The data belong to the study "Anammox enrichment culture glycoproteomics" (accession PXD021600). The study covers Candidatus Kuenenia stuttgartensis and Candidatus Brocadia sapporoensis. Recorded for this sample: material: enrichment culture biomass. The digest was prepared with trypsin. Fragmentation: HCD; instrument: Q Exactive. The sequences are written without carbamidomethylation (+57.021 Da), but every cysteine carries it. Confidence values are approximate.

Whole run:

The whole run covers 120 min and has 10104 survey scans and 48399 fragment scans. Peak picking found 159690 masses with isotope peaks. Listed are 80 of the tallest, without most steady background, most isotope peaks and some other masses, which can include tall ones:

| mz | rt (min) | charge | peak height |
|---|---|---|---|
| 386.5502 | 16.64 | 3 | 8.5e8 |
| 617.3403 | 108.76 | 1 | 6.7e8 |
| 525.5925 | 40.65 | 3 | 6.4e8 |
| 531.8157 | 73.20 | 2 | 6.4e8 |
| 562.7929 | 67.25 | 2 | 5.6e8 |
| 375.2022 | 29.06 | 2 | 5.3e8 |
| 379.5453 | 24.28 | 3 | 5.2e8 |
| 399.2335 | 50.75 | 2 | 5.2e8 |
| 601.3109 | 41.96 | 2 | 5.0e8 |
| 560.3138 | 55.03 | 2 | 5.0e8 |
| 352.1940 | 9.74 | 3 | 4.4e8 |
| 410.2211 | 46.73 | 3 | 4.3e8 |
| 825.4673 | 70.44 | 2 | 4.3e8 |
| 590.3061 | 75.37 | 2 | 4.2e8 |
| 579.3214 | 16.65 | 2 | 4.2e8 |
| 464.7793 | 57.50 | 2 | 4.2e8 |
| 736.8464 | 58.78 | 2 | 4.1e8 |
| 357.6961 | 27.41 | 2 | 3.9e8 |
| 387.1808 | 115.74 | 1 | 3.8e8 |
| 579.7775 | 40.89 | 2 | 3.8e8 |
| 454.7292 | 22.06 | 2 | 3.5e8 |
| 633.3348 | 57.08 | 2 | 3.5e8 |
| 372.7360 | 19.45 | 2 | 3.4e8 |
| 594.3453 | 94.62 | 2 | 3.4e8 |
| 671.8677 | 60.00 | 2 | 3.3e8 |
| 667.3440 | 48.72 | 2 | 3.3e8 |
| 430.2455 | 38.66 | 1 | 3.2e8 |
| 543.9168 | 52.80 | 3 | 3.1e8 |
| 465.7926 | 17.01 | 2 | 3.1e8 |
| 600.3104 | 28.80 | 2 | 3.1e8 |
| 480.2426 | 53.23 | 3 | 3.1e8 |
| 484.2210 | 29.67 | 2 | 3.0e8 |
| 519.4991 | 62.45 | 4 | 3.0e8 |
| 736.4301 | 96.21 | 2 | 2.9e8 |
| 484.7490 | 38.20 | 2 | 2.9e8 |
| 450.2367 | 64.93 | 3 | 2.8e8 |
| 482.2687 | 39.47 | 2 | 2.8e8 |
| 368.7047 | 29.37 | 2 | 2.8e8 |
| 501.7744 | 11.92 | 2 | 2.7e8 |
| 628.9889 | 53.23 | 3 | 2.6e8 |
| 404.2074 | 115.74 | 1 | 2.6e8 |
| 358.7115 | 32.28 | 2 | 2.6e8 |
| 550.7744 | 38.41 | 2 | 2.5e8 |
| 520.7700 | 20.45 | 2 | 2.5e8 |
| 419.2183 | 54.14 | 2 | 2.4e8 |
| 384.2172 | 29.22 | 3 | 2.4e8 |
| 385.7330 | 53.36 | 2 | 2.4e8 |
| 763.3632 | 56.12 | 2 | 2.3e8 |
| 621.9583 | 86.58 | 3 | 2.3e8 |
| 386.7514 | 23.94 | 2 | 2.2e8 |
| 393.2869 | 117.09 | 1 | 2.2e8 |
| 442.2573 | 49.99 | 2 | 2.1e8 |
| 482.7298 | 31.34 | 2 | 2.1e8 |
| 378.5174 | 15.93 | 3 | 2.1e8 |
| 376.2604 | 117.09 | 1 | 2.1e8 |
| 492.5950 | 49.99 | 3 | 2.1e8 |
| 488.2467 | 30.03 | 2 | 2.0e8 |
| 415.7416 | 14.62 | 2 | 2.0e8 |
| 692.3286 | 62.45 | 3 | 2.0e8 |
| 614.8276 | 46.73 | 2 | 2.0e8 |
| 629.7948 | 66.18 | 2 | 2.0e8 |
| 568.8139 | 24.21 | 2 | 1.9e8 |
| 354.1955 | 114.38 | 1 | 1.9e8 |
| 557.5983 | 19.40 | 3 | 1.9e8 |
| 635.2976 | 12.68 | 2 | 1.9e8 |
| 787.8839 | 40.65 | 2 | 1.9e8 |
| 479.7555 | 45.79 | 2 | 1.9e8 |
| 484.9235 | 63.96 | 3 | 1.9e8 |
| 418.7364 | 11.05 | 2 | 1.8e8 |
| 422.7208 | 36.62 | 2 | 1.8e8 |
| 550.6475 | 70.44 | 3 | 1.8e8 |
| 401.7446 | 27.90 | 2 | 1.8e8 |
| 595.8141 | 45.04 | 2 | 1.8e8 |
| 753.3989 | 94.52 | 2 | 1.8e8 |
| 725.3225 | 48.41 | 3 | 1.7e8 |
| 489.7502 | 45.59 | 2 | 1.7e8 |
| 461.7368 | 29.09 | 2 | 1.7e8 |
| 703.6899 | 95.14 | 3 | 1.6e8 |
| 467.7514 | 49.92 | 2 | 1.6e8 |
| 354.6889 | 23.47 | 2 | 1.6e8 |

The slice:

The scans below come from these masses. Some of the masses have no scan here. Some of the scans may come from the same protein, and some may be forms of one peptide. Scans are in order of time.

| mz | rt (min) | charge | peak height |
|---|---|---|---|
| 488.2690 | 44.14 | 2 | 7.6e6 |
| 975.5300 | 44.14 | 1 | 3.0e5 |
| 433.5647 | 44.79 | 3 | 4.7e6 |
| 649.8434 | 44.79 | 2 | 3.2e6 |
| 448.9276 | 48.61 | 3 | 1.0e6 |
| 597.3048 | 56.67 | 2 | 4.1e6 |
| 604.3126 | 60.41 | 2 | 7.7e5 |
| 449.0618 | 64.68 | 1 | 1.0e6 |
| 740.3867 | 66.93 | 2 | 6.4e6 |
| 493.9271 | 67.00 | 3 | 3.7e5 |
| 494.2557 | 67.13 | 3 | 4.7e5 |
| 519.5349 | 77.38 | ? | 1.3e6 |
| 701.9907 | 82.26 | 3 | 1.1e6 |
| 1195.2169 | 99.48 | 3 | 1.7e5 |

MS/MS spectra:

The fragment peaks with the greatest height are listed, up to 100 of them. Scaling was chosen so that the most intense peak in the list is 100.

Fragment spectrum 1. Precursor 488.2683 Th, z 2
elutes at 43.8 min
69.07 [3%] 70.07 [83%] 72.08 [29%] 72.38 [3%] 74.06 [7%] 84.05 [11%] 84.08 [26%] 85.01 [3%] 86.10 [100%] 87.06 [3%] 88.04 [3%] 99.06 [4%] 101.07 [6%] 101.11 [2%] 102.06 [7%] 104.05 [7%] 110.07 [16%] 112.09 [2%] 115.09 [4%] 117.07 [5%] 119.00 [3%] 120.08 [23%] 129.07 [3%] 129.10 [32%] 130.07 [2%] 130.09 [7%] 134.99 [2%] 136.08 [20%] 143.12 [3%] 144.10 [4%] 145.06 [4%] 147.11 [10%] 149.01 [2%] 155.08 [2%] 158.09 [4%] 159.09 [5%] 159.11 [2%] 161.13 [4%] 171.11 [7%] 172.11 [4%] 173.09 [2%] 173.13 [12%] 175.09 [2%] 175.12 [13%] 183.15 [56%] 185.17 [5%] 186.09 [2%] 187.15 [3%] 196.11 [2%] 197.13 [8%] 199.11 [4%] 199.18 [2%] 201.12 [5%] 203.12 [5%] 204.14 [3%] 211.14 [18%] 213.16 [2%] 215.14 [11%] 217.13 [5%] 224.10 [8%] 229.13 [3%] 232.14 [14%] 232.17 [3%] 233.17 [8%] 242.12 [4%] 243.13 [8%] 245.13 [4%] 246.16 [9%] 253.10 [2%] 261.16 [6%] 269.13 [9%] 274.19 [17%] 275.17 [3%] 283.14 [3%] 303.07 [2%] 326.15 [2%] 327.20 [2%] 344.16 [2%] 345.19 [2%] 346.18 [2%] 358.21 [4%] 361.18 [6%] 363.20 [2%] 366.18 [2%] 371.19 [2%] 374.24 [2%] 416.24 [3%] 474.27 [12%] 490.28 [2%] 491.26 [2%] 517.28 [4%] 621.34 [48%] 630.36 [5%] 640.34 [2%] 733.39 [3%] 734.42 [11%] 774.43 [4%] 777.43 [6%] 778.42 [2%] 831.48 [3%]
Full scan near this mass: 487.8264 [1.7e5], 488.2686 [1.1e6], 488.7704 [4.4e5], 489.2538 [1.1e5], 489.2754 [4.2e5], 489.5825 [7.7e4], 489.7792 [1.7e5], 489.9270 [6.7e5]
Best hit: GSPIFIEGR
Chance of being right: 98%
Source protein: Single-stranded DNA-binding protein (Ssb, Q1Q7I6, Kuenenia stuttgartiensis)
Assignments: {"y(1)": 175.12, "y(2)": 232.14, "y(3)": 361.18, "y(4)": 474.27, "y(5)": 621.34, "y(6)": 734.42, "y(7)": 831.48, "b(2)": 145.06, "b(3)": 242.12, "y(1)-NH3": 158.09, "y(3)-NH3": 344.16, "b(3)-H2O": 224.10, "a(2)": 117.07, "internal PIF": 358.21, "internal IFI": 374.24, "imm(P)": 70.07, "imm(E-H2O)": 84.05, "imm(L/I)": 86.10, "imm(E)": 102.06, "imm(R-NH3)": 112.09, "imm(F)": 120.08}

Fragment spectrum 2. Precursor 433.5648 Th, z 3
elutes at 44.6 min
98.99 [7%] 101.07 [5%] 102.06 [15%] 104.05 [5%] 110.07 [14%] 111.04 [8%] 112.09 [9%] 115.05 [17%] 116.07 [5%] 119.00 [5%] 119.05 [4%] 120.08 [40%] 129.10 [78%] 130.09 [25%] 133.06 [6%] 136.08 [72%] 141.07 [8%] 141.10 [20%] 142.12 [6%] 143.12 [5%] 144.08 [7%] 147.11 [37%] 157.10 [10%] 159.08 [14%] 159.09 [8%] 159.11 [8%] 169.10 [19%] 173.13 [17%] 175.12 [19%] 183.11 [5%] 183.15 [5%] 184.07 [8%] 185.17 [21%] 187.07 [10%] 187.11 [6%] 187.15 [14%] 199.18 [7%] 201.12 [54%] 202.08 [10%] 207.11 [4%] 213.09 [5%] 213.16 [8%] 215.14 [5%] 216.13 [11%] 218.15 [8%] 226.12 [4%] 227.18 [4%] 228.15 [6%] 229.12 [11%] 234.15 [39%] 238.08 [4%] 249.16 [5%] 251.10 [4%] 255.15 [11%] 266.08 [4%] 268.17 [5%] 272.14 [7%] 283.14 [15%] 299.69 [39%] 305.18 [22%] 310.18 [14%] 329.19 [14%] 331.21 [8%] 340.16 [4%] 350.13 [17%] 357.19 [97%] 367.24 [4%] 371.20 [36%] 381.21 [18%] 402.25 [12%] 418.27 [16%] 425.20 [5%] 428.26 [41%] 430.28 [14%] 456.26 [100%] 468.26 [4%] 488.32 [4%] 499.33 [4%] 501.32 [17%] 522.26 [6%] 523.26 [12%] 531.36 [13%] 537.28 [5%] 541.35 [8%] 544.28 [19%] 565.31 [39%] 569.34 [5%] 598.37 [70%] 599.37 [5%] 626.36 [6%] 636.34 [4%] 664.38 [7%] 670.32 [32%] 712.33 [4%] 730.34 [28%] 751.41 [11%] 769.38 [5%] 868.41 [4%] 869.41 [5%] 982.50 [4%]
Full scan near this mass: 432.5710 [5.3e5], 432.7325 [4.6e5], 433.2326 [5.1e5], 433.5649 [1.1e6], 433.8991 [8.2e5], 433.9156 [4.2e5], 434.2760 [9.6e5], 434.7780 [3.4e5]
Best hit: RAEVIGEYFSK
Chance of being right: 99%
Source protein: Single-stranded DNA-binding protein (Ssb, Q1Q7I6, Kuenenia stuttgartiensis)
Assignments: {"y(1)": 147.11, "y(2)": 234.15, "y(3)": 381.21, "y(4)": 544.28, "y(6)": 730.34, "b(2)": 228.15, "b(3)": 357.19, "b(4)": 456.26, "b(5)": 569.34, "b(6)": 626.36, "y(1)-H2O": 129.10, "y(1)-NH3": 130.09, "y(2)-H2O": 216.13, "b(3)-NH3": 340.16, "a(3)": 329.19, "a(4)": 428.26, "a(5)": 541.35, "internal GEY": 350.13, "imm(E)": 102.06, "imm(R-NH3)": 112.09, "imm(F)": 120.08, "imm(Y)": 136.08}
Apparently also in the isolation window: GVIPAVVGR, charge 2, m/z 434.28; its peaks: b(2) 157.10, y(1) 175.12, y(3) 331.21, b(4) 367.24, y(4) 430.28, y(5) 501.32, y(6) 598.37

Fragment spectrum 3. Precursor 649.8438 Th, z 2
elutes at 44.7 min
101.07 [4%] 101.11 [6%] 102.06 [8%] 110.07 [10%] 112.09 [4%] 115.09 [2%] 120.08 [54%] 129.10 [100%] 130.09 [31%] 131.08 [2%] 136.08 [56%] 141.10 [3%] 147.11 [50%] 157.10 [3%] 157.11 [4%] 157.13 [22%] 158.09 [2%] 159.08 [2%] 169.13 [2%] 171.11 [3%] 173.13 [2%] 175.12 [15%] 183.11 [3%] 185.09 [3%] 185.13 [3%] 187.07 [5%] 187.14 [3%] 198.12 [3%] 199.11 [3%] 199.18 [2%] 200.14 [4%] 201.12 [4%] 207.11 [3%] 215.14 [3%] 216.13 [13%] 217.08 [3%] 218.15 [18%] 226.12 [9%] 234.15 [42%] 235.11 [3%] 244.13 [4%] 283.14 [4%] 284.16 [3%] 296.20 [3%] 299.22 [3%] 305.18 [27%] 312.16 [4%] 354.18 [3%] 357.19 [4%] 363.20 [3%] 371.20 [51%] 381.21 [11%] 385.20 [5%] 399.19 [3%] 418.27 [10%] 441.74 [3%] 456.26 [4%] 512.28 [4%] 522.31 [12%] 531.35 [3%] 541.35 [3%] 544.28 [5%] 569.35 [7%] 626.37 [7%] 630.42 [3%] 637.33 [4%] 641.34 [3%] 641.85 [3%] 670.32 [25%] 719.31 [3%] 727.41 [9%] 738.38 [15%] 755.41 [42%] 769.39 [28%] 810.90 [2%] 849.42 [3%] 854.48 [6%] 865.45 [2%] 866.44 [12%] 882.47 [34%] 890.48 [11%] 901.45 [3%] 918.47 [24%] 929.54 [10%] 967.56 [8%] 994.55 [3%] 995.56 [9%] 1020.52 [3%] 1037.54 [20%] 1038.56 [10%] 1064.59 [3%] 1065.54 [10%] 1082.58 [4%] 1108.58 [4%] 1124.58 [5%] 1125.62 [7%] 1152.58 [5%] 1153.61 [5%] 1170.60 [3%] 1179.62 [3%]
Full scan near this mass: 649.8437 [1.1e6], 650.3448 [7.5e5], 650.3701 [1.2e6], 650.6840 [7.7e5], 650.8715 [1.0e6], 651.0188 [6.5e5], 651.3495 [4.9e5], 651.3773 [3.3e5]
The same neutral mass as scan 2, at another charge and at about the same time. Shared peaks include scan 2's b(3), b(4), b(5), b(6), y(1), y(2), y(3) and y(4).
Best hit: RAEVIGEYFSK
Chance of being right: 99%
Source protein: Single-stranded DNA-binding protein (Ssb, Q1Q7I6, Kuenenia stuttgartiensis)
Assignments: {"y(1)": 147.11, "y(2)": 234.15, "y(3)": 381.21, "y(4)": 544.28, "b(3)": 357.19, "b(4)": 456.26, "b(5)": 569.35, "b(6)": 626.37, "b(7)": 755.41, "b(8)": 918.47, "b(9)": 1065.54, "b(10)": 1152.58, "y(1)-H2O": 129.10, "y(1)-NH3": 130.09, "y(2)-H2O": 216.13, "y(3)-H2O": 363.20, "y(10)-H2O": 1124.58, "b(7)-NH3": 738.38, "b(8)-NH3": 901.45, "a(5)": 541.35, "a(7)": 727.41, "a(8)": 890.48, "a(9)": 1037.54, "imm(K)": 101.11, "imm(E)": 102.06, "imm(R-NH3)": 112.09, "imm(F)": 120.08, "imm(Y)": 136.08}
Apparently also in the isolation window: RVDPSDVLISAK, charge 2, m/z 650.37; its peaks: y(2) 218.15, y(3) 305.18, b(3) 371.20, y(4) 418.27, y(5) 531.35, y(6) 630.42, b(6) 670.32, b(7) 769.39, b(8) 882.47, y(9) 929.54, b(9) 995.56, b(10) 1082.58

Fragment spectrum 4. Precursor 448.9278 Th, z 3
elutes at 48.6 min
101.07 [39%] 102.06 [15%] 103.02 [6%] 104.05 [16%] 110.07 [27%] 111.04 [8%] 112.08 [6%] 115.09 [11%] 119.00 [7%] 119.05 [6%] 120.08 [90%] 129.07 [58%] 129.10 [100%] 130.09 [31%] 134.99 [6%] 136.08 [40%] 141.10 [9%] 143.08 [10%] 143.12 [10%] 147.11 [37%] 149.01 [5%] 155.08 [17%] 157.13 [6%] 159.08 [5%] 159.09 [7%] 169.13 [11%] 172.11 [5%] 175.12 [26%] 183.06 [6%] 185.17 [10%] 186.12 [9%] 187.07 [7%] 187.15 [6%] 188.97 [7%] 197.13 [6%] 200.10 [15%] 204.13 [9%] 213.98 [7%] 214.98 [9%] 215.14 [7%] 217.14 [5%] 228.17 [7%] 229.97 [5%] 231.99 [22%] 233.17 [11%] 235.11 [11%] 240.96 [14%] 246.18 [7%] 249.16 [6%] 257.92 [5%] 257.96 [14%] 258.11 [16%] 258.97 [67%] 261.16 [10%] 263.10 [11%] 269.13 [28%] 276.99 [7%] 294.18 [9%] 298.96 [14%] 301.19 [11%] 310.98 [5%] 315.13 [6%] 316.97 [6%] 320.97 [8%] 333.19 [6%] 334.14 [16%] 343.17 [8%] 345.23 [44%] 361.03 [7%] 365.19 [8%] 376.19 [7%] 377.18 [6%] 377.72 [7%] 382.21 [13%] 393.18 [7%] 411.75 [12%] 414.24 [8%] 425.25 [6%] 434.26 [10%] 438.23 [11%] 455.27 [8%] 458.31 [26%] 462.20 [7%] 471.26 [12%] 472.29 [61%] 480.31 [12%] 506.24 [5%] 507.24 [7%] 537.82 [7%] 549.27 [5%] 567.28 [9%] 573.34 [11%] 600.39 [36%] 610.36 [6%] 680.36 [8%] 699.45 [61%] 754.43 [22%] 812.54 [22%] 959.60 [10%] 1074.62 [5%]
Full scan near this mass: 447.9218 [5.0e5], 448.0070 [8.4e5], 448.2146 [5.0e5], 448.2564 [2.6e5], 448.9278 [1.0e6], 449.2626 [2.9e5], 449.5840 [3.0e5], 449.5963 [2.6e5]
Best hit: AGAADFIVKPVTR
Chance of being right: 99%
Source protein: Response regulatory domain-containing protein (KsCSTR_41500, Q1PXM3, Kuenenia stuttgartiensis)
Assignments: {"y(1)": 175.12, "y(4)": 472.29, "y(5)": 600.39, "y(6)": 699.45, "y(7)": 812.54, "y(8)": 959.60, "y(8)++": 480.31, "y(9)": 1074.62, "y(9)++": 537.82, "y(10)++": 573.34, "y(12)+++": 425.25, "b(2)": 129.07, "b(3)": 200.10, "y(4)-NH3": 455.27, "a(2)": 101.07, "a(3)": 172.11, "internal AAD": 258.11, "internal GAAD": 315.13, "internal ADF": 334.14, "internal DFI": 376.19, "imm(F)": 120.08}

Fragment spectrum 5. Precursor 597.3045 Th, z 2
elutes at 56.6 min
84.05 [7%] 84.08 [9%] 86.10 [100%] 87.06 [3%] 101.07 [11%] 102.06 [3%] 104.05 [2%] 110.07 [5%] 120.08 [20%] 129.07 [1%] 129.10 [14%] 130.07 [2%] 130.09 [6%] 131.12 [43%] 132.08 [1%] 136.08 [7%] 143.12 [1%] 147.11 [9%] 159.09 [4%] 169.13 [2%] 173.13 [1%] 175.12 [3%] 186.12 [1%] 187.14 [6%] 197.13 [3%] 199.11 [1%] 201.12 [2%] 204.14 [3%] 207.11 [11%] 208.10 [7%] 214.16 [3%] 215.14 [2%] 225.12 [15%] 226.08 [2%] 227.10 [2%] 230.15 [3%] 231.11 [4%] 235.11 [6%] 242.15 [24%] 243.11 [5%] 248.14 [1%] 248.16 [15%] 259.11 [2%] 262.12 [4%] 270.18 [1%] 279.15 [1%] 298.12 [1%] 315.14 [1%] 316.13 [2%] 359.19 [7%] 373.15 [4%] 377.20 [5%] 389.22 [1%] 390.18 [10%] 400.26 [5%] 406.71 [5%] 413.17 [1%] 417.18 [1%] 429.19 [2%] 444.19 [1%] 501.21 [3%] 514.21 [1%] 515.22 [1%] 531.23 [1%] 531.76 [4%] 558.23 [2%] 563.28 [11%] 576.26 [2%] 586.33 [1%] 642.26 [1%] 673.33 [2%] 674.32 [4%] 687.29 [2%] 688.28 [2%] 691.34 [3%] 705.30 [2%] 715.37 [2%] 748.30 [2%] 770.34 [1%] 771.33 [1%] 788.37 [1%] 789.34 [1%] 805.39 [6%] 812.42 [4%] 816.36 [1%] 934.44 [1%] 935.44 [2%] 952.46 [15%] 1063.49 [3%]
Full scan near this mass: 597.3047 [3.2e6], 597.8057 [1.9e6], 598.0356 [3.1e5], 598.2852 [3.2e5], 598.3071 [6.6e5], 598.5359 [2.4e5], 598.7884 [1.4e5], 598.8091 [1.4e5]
Best hit: LQFNQWETK
Chance of being right: 99%
Source protein: Single-stranded DNA-binding protein (Ssb, Q1Q7I6, Kuenenia stuttgartiensis)
Assignments: {"y(1)": 147.11, "y(2)": 248.16, "y(3)": 377.20, "y(4)": 563.28, "y(5)": 691.34, "y(6)": 805.39, "y(7)": 952.46, "b(2)": 242.15, "b(3)": 389.22, "y(1)-H2O": 129.10, "y(1)-NH3": 130.09, "y(2)-H2O": 230.15, "y(3)-H2O": 359.19, "y(5)-H2O": 673.33, "y(5)-NH3": 674.32, "y(6)-NH3": 788.37, "y(7)-H2O": 934.44, "y(8)-NH3": 1063.49, "y(8)-H2O++": 531.76, "b(2)-NH3": 225.12, "a(2)": 214.16, "internal NQ": 243.11, "internal FN": 262.12, "internal WE-H2O": 298.12, "internal QW": 315.14, "internal WE": 316.13, "internal QFN": 390.18, "internal WET": 417.18, "internal NQW": 429.19, "internal QWE": 444.19, "internal NQWE": 558.23, "internal FNQW": 576.26, "imm(E-H2O)": 84.05, "imm(K-NH3)": 84.08, "imm(L/I)": 86.10, "imm(N)": 87.06, "imm(Q)": 101.07, "imm(E)": 102.06, "imm(F)": 120.08, "imm(W)": 159.09}
Apparently also in the isolation window: SFFPEGEPVGK, charge 2, m/z 597.30; its peaks: y(2) 204.14, b(2) 235.11, y(4) 400.26, y(6) 586.33, y(7) 715.37, y(8) 812.42

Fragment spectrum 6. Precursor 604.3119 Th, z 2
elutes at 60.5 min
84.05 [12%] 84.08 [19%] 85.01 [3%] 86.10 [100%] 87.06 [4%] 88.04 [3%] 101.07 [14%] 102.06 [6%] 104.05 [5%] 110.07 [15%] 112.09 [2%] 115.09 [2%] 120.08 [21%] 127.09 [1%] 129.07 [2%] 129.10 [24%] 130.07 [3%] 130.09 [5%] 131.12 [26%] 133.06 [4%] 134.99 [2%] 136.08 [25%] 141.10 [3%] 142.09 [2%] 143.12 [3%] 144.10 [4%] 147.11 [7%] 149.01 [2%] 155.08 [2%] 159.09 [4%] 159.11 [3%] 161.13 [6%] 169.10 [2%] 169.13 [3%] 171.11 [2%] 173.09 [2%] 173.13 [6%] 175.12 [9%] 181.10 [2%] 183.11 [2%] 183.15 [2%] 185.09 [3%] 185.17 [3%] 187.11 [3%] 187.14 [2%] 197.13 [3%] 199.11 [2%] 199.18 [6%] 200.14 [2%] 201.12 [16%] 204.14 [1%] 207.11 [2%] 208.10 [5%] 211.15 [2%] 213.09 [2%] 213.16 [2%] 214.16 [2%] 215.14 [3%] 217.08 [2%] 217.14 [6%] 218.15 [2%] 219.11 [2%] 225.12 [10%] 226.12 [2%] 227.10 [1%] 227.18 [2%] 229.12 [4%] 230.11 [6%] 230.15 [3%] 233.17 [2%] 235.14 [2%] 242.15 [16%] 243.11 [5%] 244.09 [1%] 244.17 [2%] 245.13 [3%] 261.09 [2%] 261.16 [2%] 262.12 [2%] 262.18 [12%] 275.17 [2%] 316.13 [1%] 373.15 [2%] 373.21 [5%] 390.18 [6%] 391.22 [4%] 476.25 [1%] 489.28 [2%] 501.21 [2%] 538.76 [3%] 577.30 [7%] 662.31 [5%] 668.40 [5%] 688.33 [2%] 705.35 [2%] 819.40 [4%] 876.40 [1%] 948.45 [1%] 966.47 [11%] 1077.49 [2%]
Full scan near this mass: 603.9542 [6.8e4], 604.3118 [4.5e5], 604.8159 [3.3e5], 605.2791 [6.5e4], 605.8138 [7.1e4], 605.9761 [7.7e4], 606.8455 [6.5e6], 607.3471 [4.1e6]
Best hit: LQFNQWE[Methyl]TK
Chance of being right: 25%
Also possible: LQFNQWETK[Methyl] 25%
Same sequence; the site is what is uncertain.
Source protein: Single-stranded DNA-binding protein (Ssb, Q1Q7I6, Kuenenia stuttgartiensis), if the peptide is right
Assignments for the leading candidate: {"y(1)": 147.11, "y(3)": 391.22, "y(4)": 577.30, "y(6)": 819.40, "y(7)": 966.47, "b(2)": 242.15, "y(1)-H2O": 129.10, "y(1)-NH3": 130.09, "y(2)-H2O": 230.15, "y(3)-H2O": 373.21, "y(7)-H2O": 948.45, "y(8)-H2O++": 538.76, "b(2)-NH3": 225.12, "a(2)": 214.16, "internal QFN": 390.18, "imm(Q-NH3)": 84.05, "imm(K-NH3)": 84.08, "imm(L/I)": 86.10, "imm(N)": 87.06, "imm(Q)": 101.07, "imm(F)": 120.08, "imm(W)": 159.09}

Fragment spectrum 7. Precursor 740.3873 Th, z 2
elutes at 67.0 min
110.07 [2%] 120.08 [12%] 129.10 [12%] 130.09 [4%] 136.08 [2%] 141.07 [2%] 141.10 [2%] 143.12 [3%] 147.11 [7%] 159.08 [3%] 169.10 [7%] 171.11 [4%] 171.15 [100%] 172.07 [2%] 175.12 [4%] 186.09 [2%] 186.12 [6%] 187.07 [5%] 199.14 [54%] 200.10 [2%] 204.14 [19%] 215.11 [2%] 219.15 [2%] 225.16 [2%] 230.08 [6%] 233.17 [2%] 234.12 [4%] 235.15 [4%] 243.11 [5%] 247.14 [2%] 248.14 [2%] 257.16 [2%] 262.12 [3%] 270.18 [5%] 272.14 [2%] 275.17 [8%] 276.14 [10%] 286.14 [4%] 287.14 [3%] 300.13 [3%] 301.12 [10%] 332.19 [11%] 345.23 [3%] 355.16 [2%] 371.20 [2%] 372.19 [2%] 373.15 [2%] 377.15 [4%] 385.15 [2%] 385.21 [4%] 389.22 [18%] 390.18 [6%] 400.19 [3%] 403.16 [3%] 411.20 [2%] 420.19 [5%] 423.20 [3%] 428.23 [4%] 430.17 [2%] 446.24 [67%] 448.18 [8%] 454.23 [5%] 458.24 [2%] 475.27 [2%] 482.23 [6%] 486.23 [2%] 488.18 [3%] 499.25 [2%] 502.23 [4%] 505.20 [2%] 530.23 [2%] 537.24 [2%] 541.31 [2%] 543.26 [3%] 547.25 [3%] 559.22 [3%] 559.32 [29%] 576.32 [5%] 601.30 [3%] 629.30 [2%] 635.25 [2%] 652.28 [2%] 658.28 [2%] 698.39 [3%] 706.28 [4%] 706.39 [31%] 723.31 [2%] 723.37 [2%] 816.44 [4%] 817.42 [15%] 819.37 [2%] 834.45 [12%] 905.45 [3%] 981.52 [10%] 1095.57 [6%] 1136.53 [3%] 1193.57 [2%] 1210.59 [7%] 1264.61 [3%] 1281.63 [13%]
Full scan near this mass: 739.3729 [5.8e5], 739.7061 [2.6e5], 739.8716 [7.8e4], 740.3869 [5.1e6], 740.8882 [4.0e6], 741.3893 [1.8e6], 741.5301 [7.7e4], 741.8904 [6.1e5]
Best hit: VVADNFQFIGGGAGK
Chance of being right: 99%
Source protein: Single-stranded DNA-binding protein (Ssb, Q1Q7I6, Kuenenia stuttgartiensis)
Assignments: {"y(1)": 147.11, "y(2)": 204.14, "y(3)": 275.17, "y(4)": 332.19, "y(5)": 389.22, "y(6)": 446.24, "y(7)": 559.32, "y(8)": 706.39, "y(9)": 834.45, "y(10)": 981.52, "y(11)": 1095.57, "y(12)": 1210.59, "y(13)": 1281.63, "b(2)": 199.14, "b(3)": 270.18, "b(4)": 385.21, "b(5)": 499.25, "y(1)-H2O": 129.10, "y(1)-NH3": 130.09, "y(2)-H2O": 186.12, "y(3)-H2O": 257.16, "y(5)-NH3": 372.19, "y(9)-NH3": 817.42, "y(12)-NH3": 1193.57, "b(5)-NH3": 482.23, "b(6)-NH3": 629.30, "a(2)": 171.15, "internal VA-CO": 143.12, "internal AD-CO": 159.08, "internal VA": 171.11, "internal GGG": 172.07, "internal GGA": 186.09, "internal AD": 187.07, "internal DN": 230.08, "internal NF-CO": 234.12, "internal GGGA": 243.11, "internal FQ-CO": 248.14, "internal NF": 262.12, "internal FQ": 276.14, "internal VAD": 286.14, "internal ADN": 301.12, "internal DNF": 377.15, "internal NFQ": 390.18, "internal VADN": 400.19, "internal FQF": 423.20, "internal ADNF": 448.18, "internal DNFQ": 505.20, "internal NFQF": 537.24, "imm(F)": 120.08}

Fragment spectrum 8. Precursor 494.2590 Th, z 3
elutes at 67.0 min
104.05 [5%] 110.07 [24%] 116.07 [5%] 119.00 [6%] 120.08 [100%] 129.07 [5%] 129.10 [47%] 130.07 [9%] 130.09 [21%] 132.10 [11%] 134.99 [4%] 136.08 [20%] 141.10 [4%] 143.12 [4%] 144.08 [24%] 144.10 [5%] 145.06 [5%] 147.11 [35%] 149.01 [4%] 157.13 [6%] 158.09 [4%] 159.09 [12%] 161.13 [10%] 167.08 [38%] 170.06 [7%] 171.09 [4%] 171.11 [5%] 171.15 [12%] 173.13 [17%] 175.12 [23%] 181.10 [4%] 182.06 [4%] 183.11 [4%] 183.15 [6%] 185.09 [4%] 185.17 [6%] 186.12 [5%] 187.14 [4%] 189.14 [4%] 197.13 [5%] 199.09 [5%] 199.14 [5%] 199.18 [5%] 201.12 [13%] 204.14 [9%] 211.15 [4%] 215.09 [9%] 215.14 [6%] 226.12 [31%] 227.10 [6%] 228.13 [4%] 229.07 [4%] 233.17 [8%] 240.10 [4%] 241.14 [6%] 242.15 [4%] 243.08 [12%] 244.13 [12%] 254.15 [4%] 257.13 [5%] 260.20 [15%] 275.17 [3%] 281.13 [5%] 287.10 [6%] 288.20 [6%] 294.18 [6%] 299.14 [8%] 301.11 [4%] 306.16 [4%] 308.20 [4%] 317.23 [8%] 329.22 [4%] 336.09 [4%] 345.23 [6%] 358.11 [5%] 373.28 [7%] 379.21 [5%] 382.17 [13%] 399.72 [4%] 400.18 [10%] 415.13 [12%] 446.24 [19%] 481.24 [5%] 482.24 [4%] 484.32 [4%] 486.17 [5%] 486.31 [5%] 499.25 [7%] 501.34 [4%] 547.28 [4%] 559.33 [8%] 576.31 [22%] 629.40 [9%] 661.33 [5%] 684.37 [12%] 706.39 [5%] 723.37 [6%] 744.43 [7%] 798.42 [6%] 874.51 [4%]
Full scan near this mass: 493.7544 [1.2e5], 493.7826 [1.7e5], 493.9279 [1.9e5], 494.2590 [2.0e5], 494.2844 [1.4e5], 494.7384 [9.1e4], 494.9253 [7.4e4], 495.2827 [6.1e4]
Best hit: VVADNFQFIGGGAGK picked at isotope +1
Chance of being right: 95%
Source protein: Single-stranded DNA-binding protein (Ssb, Q1Q7I6, Kuenenia stuttgartiensis)
Assignments: {"y(1)": 147.11, "y(2)": 204.14, "y(3)": 275.17, "y(6)": 446.24, "y(7)": 559.33, "y(8)": 706.39, "b(2)": 199.14, "b(5)": 499.25, "y(1)-H2O": 129.10, "y(1)-NH3": 130.09, "y(2)-H2O": 186.12, "b(5)-H2O": 481.24, "a(2)": 171.15, "internal IGG": 228.13, "internal ADN": 301.11, "imm(F)": 120.08}

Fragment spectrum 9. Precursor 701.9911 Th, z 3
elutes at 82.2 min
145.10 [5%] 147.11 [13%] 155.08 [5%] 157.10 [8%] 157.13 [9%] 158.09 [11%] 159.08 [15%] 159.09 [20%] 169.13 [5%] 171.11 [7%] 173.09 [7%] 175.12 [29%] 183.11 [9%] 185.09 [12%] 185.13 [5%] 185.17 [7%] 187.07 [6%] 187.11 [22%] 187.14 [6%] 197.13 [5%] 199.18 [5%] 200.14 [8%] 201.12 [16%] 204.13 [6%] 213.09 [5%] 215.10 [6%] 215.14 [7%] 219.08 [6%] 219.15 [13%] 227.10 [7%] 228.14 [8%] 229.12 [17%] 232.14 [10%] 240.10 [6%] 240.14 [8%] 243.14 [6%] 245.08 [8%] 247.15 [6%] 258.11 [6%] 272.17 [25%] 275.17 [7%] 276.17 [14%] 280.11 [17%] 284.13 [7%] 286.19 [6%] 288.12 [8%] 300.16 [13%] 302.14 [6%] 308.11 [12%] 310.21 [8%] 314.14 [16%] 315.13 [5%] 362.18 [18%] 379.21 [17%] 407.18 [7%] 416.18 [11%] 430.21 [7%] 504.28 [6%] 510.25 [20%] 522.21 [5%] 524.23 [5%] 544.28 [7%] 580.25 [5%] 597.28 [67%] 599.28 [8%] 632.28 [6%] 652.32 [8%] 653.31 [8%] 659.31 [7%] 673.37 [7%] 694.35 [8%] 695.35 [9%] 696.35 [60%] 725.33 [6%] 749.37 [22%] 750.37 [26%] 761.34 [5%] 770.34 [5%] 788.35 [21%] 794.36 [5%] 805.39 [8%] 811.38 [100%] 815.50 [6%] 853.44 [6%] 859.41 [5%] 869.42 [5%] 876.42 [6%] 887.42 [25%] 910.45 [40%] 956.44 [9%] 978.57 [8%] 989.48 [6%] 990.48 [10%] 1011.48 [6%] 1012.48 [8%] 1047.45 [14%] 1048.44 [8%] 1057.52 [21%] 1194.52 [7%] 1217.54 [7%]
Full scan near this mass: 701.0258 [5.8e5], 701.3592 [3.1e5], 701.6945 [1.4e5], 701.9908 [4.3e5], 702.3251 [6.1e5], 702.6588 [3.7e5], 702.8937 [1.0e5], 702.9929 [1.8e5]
Best hit: TGEQKDEVCFVDVSMFGR
Chance of being right: 99%
Source protein: Single-stranded DNA-binding protein (Ssb, Q1Q7I6, Kuenenia stuttgartiensis)
Assignments: {"y(1)": 175.12, "y(2)": 232.14, "y(3)": 379.21, "y(4)": 510.25, "y(5)": 597.28, "y(6)": 696.35, "y(7)": 811.38, "y(8)": 910.45, "y(9)": 1057.52, "y(10)": 1217.54, "b(2)": 159.08, "b(3)": 288.12, "b(4)": 416.18, "b(5)": 544.28, "b(6)": 659.31, "b(7)": 788.35, "b(8)": 887.42, "b(9)": 1047.45, "b(9)++": 524.23, "b(10)": 1194.52, "y(1)-NH3": 158.09, "y(3)-NH3": 362.18, "y(5)-NH3": 580.25, "y(7)-NH3": 794.36, "b(7)-H2O": 770.34, "internal GE": 187.07, "internal VS": 187.11, "internal EV-CO": 201.12, "internal VD": 215.10, "internal SM": 219.08, "internal FV-CO": 219.15, "internal EV": 229.12, "internal EQ-H2O": 240.10, "internal DE": 245.08, "internal FV": 247.15, "internal EQ": 258.11, "internal CF-CO": 280.11, "internal DVS-H2O": 284.13, "internal DVS": 302.14, "internal CF": 308.11, "internal GEQ": 315.13, "internal VCF": 407.18, "internal CFVD": 522.21}
Apparently also in the isolation window: SSLKDYPYGINLPPMNYK, charge 3, m/z 700.69; its peaks: y(1) 147.11, y(5) 652.32, b(6) 694.35, y(6) 749.37, b(9) 1011.48

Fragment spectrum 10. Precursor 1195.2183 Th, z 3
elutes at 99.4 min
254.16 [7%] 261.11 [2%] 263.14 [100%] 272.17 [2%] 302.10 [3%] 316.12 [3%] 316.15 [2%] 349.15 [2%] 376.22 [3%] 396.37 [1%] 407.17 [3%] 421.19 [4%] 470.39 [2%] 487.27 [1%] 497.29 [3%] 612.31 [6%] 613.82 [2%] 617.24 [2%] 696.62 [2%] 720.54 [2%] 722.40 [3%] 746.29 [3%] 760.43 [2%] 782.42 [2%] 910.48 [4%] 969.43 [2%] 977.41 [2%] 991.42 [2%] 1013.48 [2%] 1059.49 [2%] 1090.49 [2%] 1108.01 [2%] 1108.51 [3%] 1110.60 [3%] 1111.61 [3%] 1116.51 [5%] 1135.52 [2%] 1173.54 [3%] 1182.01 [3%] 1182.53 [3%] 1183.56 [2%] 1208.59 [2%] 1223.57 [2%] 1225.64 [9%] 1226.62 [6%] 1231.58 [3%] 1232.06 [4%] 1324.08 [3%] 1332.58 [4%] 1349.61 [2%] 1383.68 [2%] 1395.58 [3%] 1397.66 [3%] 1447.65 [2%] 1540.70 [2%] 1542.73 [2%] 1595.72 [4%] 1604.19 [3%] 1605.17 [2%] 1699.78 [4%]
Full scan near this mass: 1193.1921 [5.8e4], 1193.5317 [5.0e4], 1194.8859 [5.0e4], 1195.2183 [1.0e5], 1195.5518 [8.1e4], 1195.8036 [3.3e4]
Best hit: RPKDDLGQSLDSANSDTTSENMVSDINGEEIPF picked at isotope +2
Chance of being right: 55%
Also possible: RPKDDLGQSLDSANSDTTSENMVSDIN[Deamidated]GEEIPF picked at isotope +1 40%
A deamidated peptide is hard to tell from a heavier isotope of the unmodified one.
Source protein: Single-stranded DNA-binding protein (Ssb, Q1Q7I6, Kuenenia stuttgartiensis)
Assignments for the leading candidate: {"y(2)": 263.14, "y(3)": 376.22, "b(2)": 254.16, "b(4)": 497.29, "b(5)": 612.31, "b(7)": 782.42, "b(8)": 910.48, "b(10)": 1110.60, "b(11)": 1225.64, "b(13)": 1383.68, "b(16)": 1699.78, "b(20)++": 1059.49, "b(21)++": 1116.51, "b(22)++": 1182.01, "b(23)++": 1231.58, "b(25)++": 1332.58, "y(13)-NH3": 1447.65, "b(11)-NH3": 1208.59, "b(21)-NH3++": 1108.01, "b(22)-NH3++": 1173.54, "b(25)-NH3++": 1324.08, "internal GEE": 316.12, "internal SLD": 316.15, "b(21)-NH3++ 13C": 1108.51}

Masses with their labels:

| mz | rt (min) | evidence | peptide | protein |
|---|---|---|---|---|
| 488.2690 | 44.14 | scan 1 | GSPIFIEGR | Ssb |
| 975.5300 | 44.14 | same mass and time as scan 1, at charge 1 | GSPIFIEGR | Ssb |
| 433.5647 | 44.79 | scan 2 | RAEVIGEYFSK | Ssb |
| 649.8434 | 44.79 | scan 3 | RAEVIGEYFSK | Ssb |
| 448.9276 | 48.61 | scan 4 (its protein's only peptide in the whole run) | AGAADFIVKPVTR | Response regulatory domain-containing protein (Q1PXM3) (rests on one peptide) |
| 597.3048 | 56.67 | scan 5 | LQFNQWETK | Ssb |
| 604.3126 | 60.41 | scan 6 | LQFNQWE[Methyl]TK (only a guess) | Ssb, if the peptide is right |
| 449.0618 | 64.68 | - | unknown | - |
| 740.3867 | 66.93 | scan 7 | VVADNFQFIGGGAGK | Ssb |
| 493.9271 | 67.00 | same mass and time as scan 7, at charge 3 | VVADNFQFIGGGAGK | Ssb |
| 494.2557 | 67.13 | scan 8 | VVADNFQFIGGGAGK picked at isotope +1 | Ssb |
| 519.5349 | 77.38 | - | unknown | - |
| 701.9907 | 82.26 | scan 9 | TGEQKDEVCFVDVSMFGR | Ssb |
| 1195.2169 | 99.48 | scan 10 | RPKDDLGQSLDSANSDTTSENMVSDINGEEIPF picked at isotope +2 (uncertain) | Ssb |

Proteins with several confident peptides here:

- Scans 1, 2, 3, 5, 7, 8, 9 and 10: 6 peptides of Single-stranded DNA-binding protein (Ssb, Q1Q7I6, Kuenenia stuttgartiensis). These scans cover residues 43-89 and 99-146 of its 146 residues. Scan 6 may belong here too.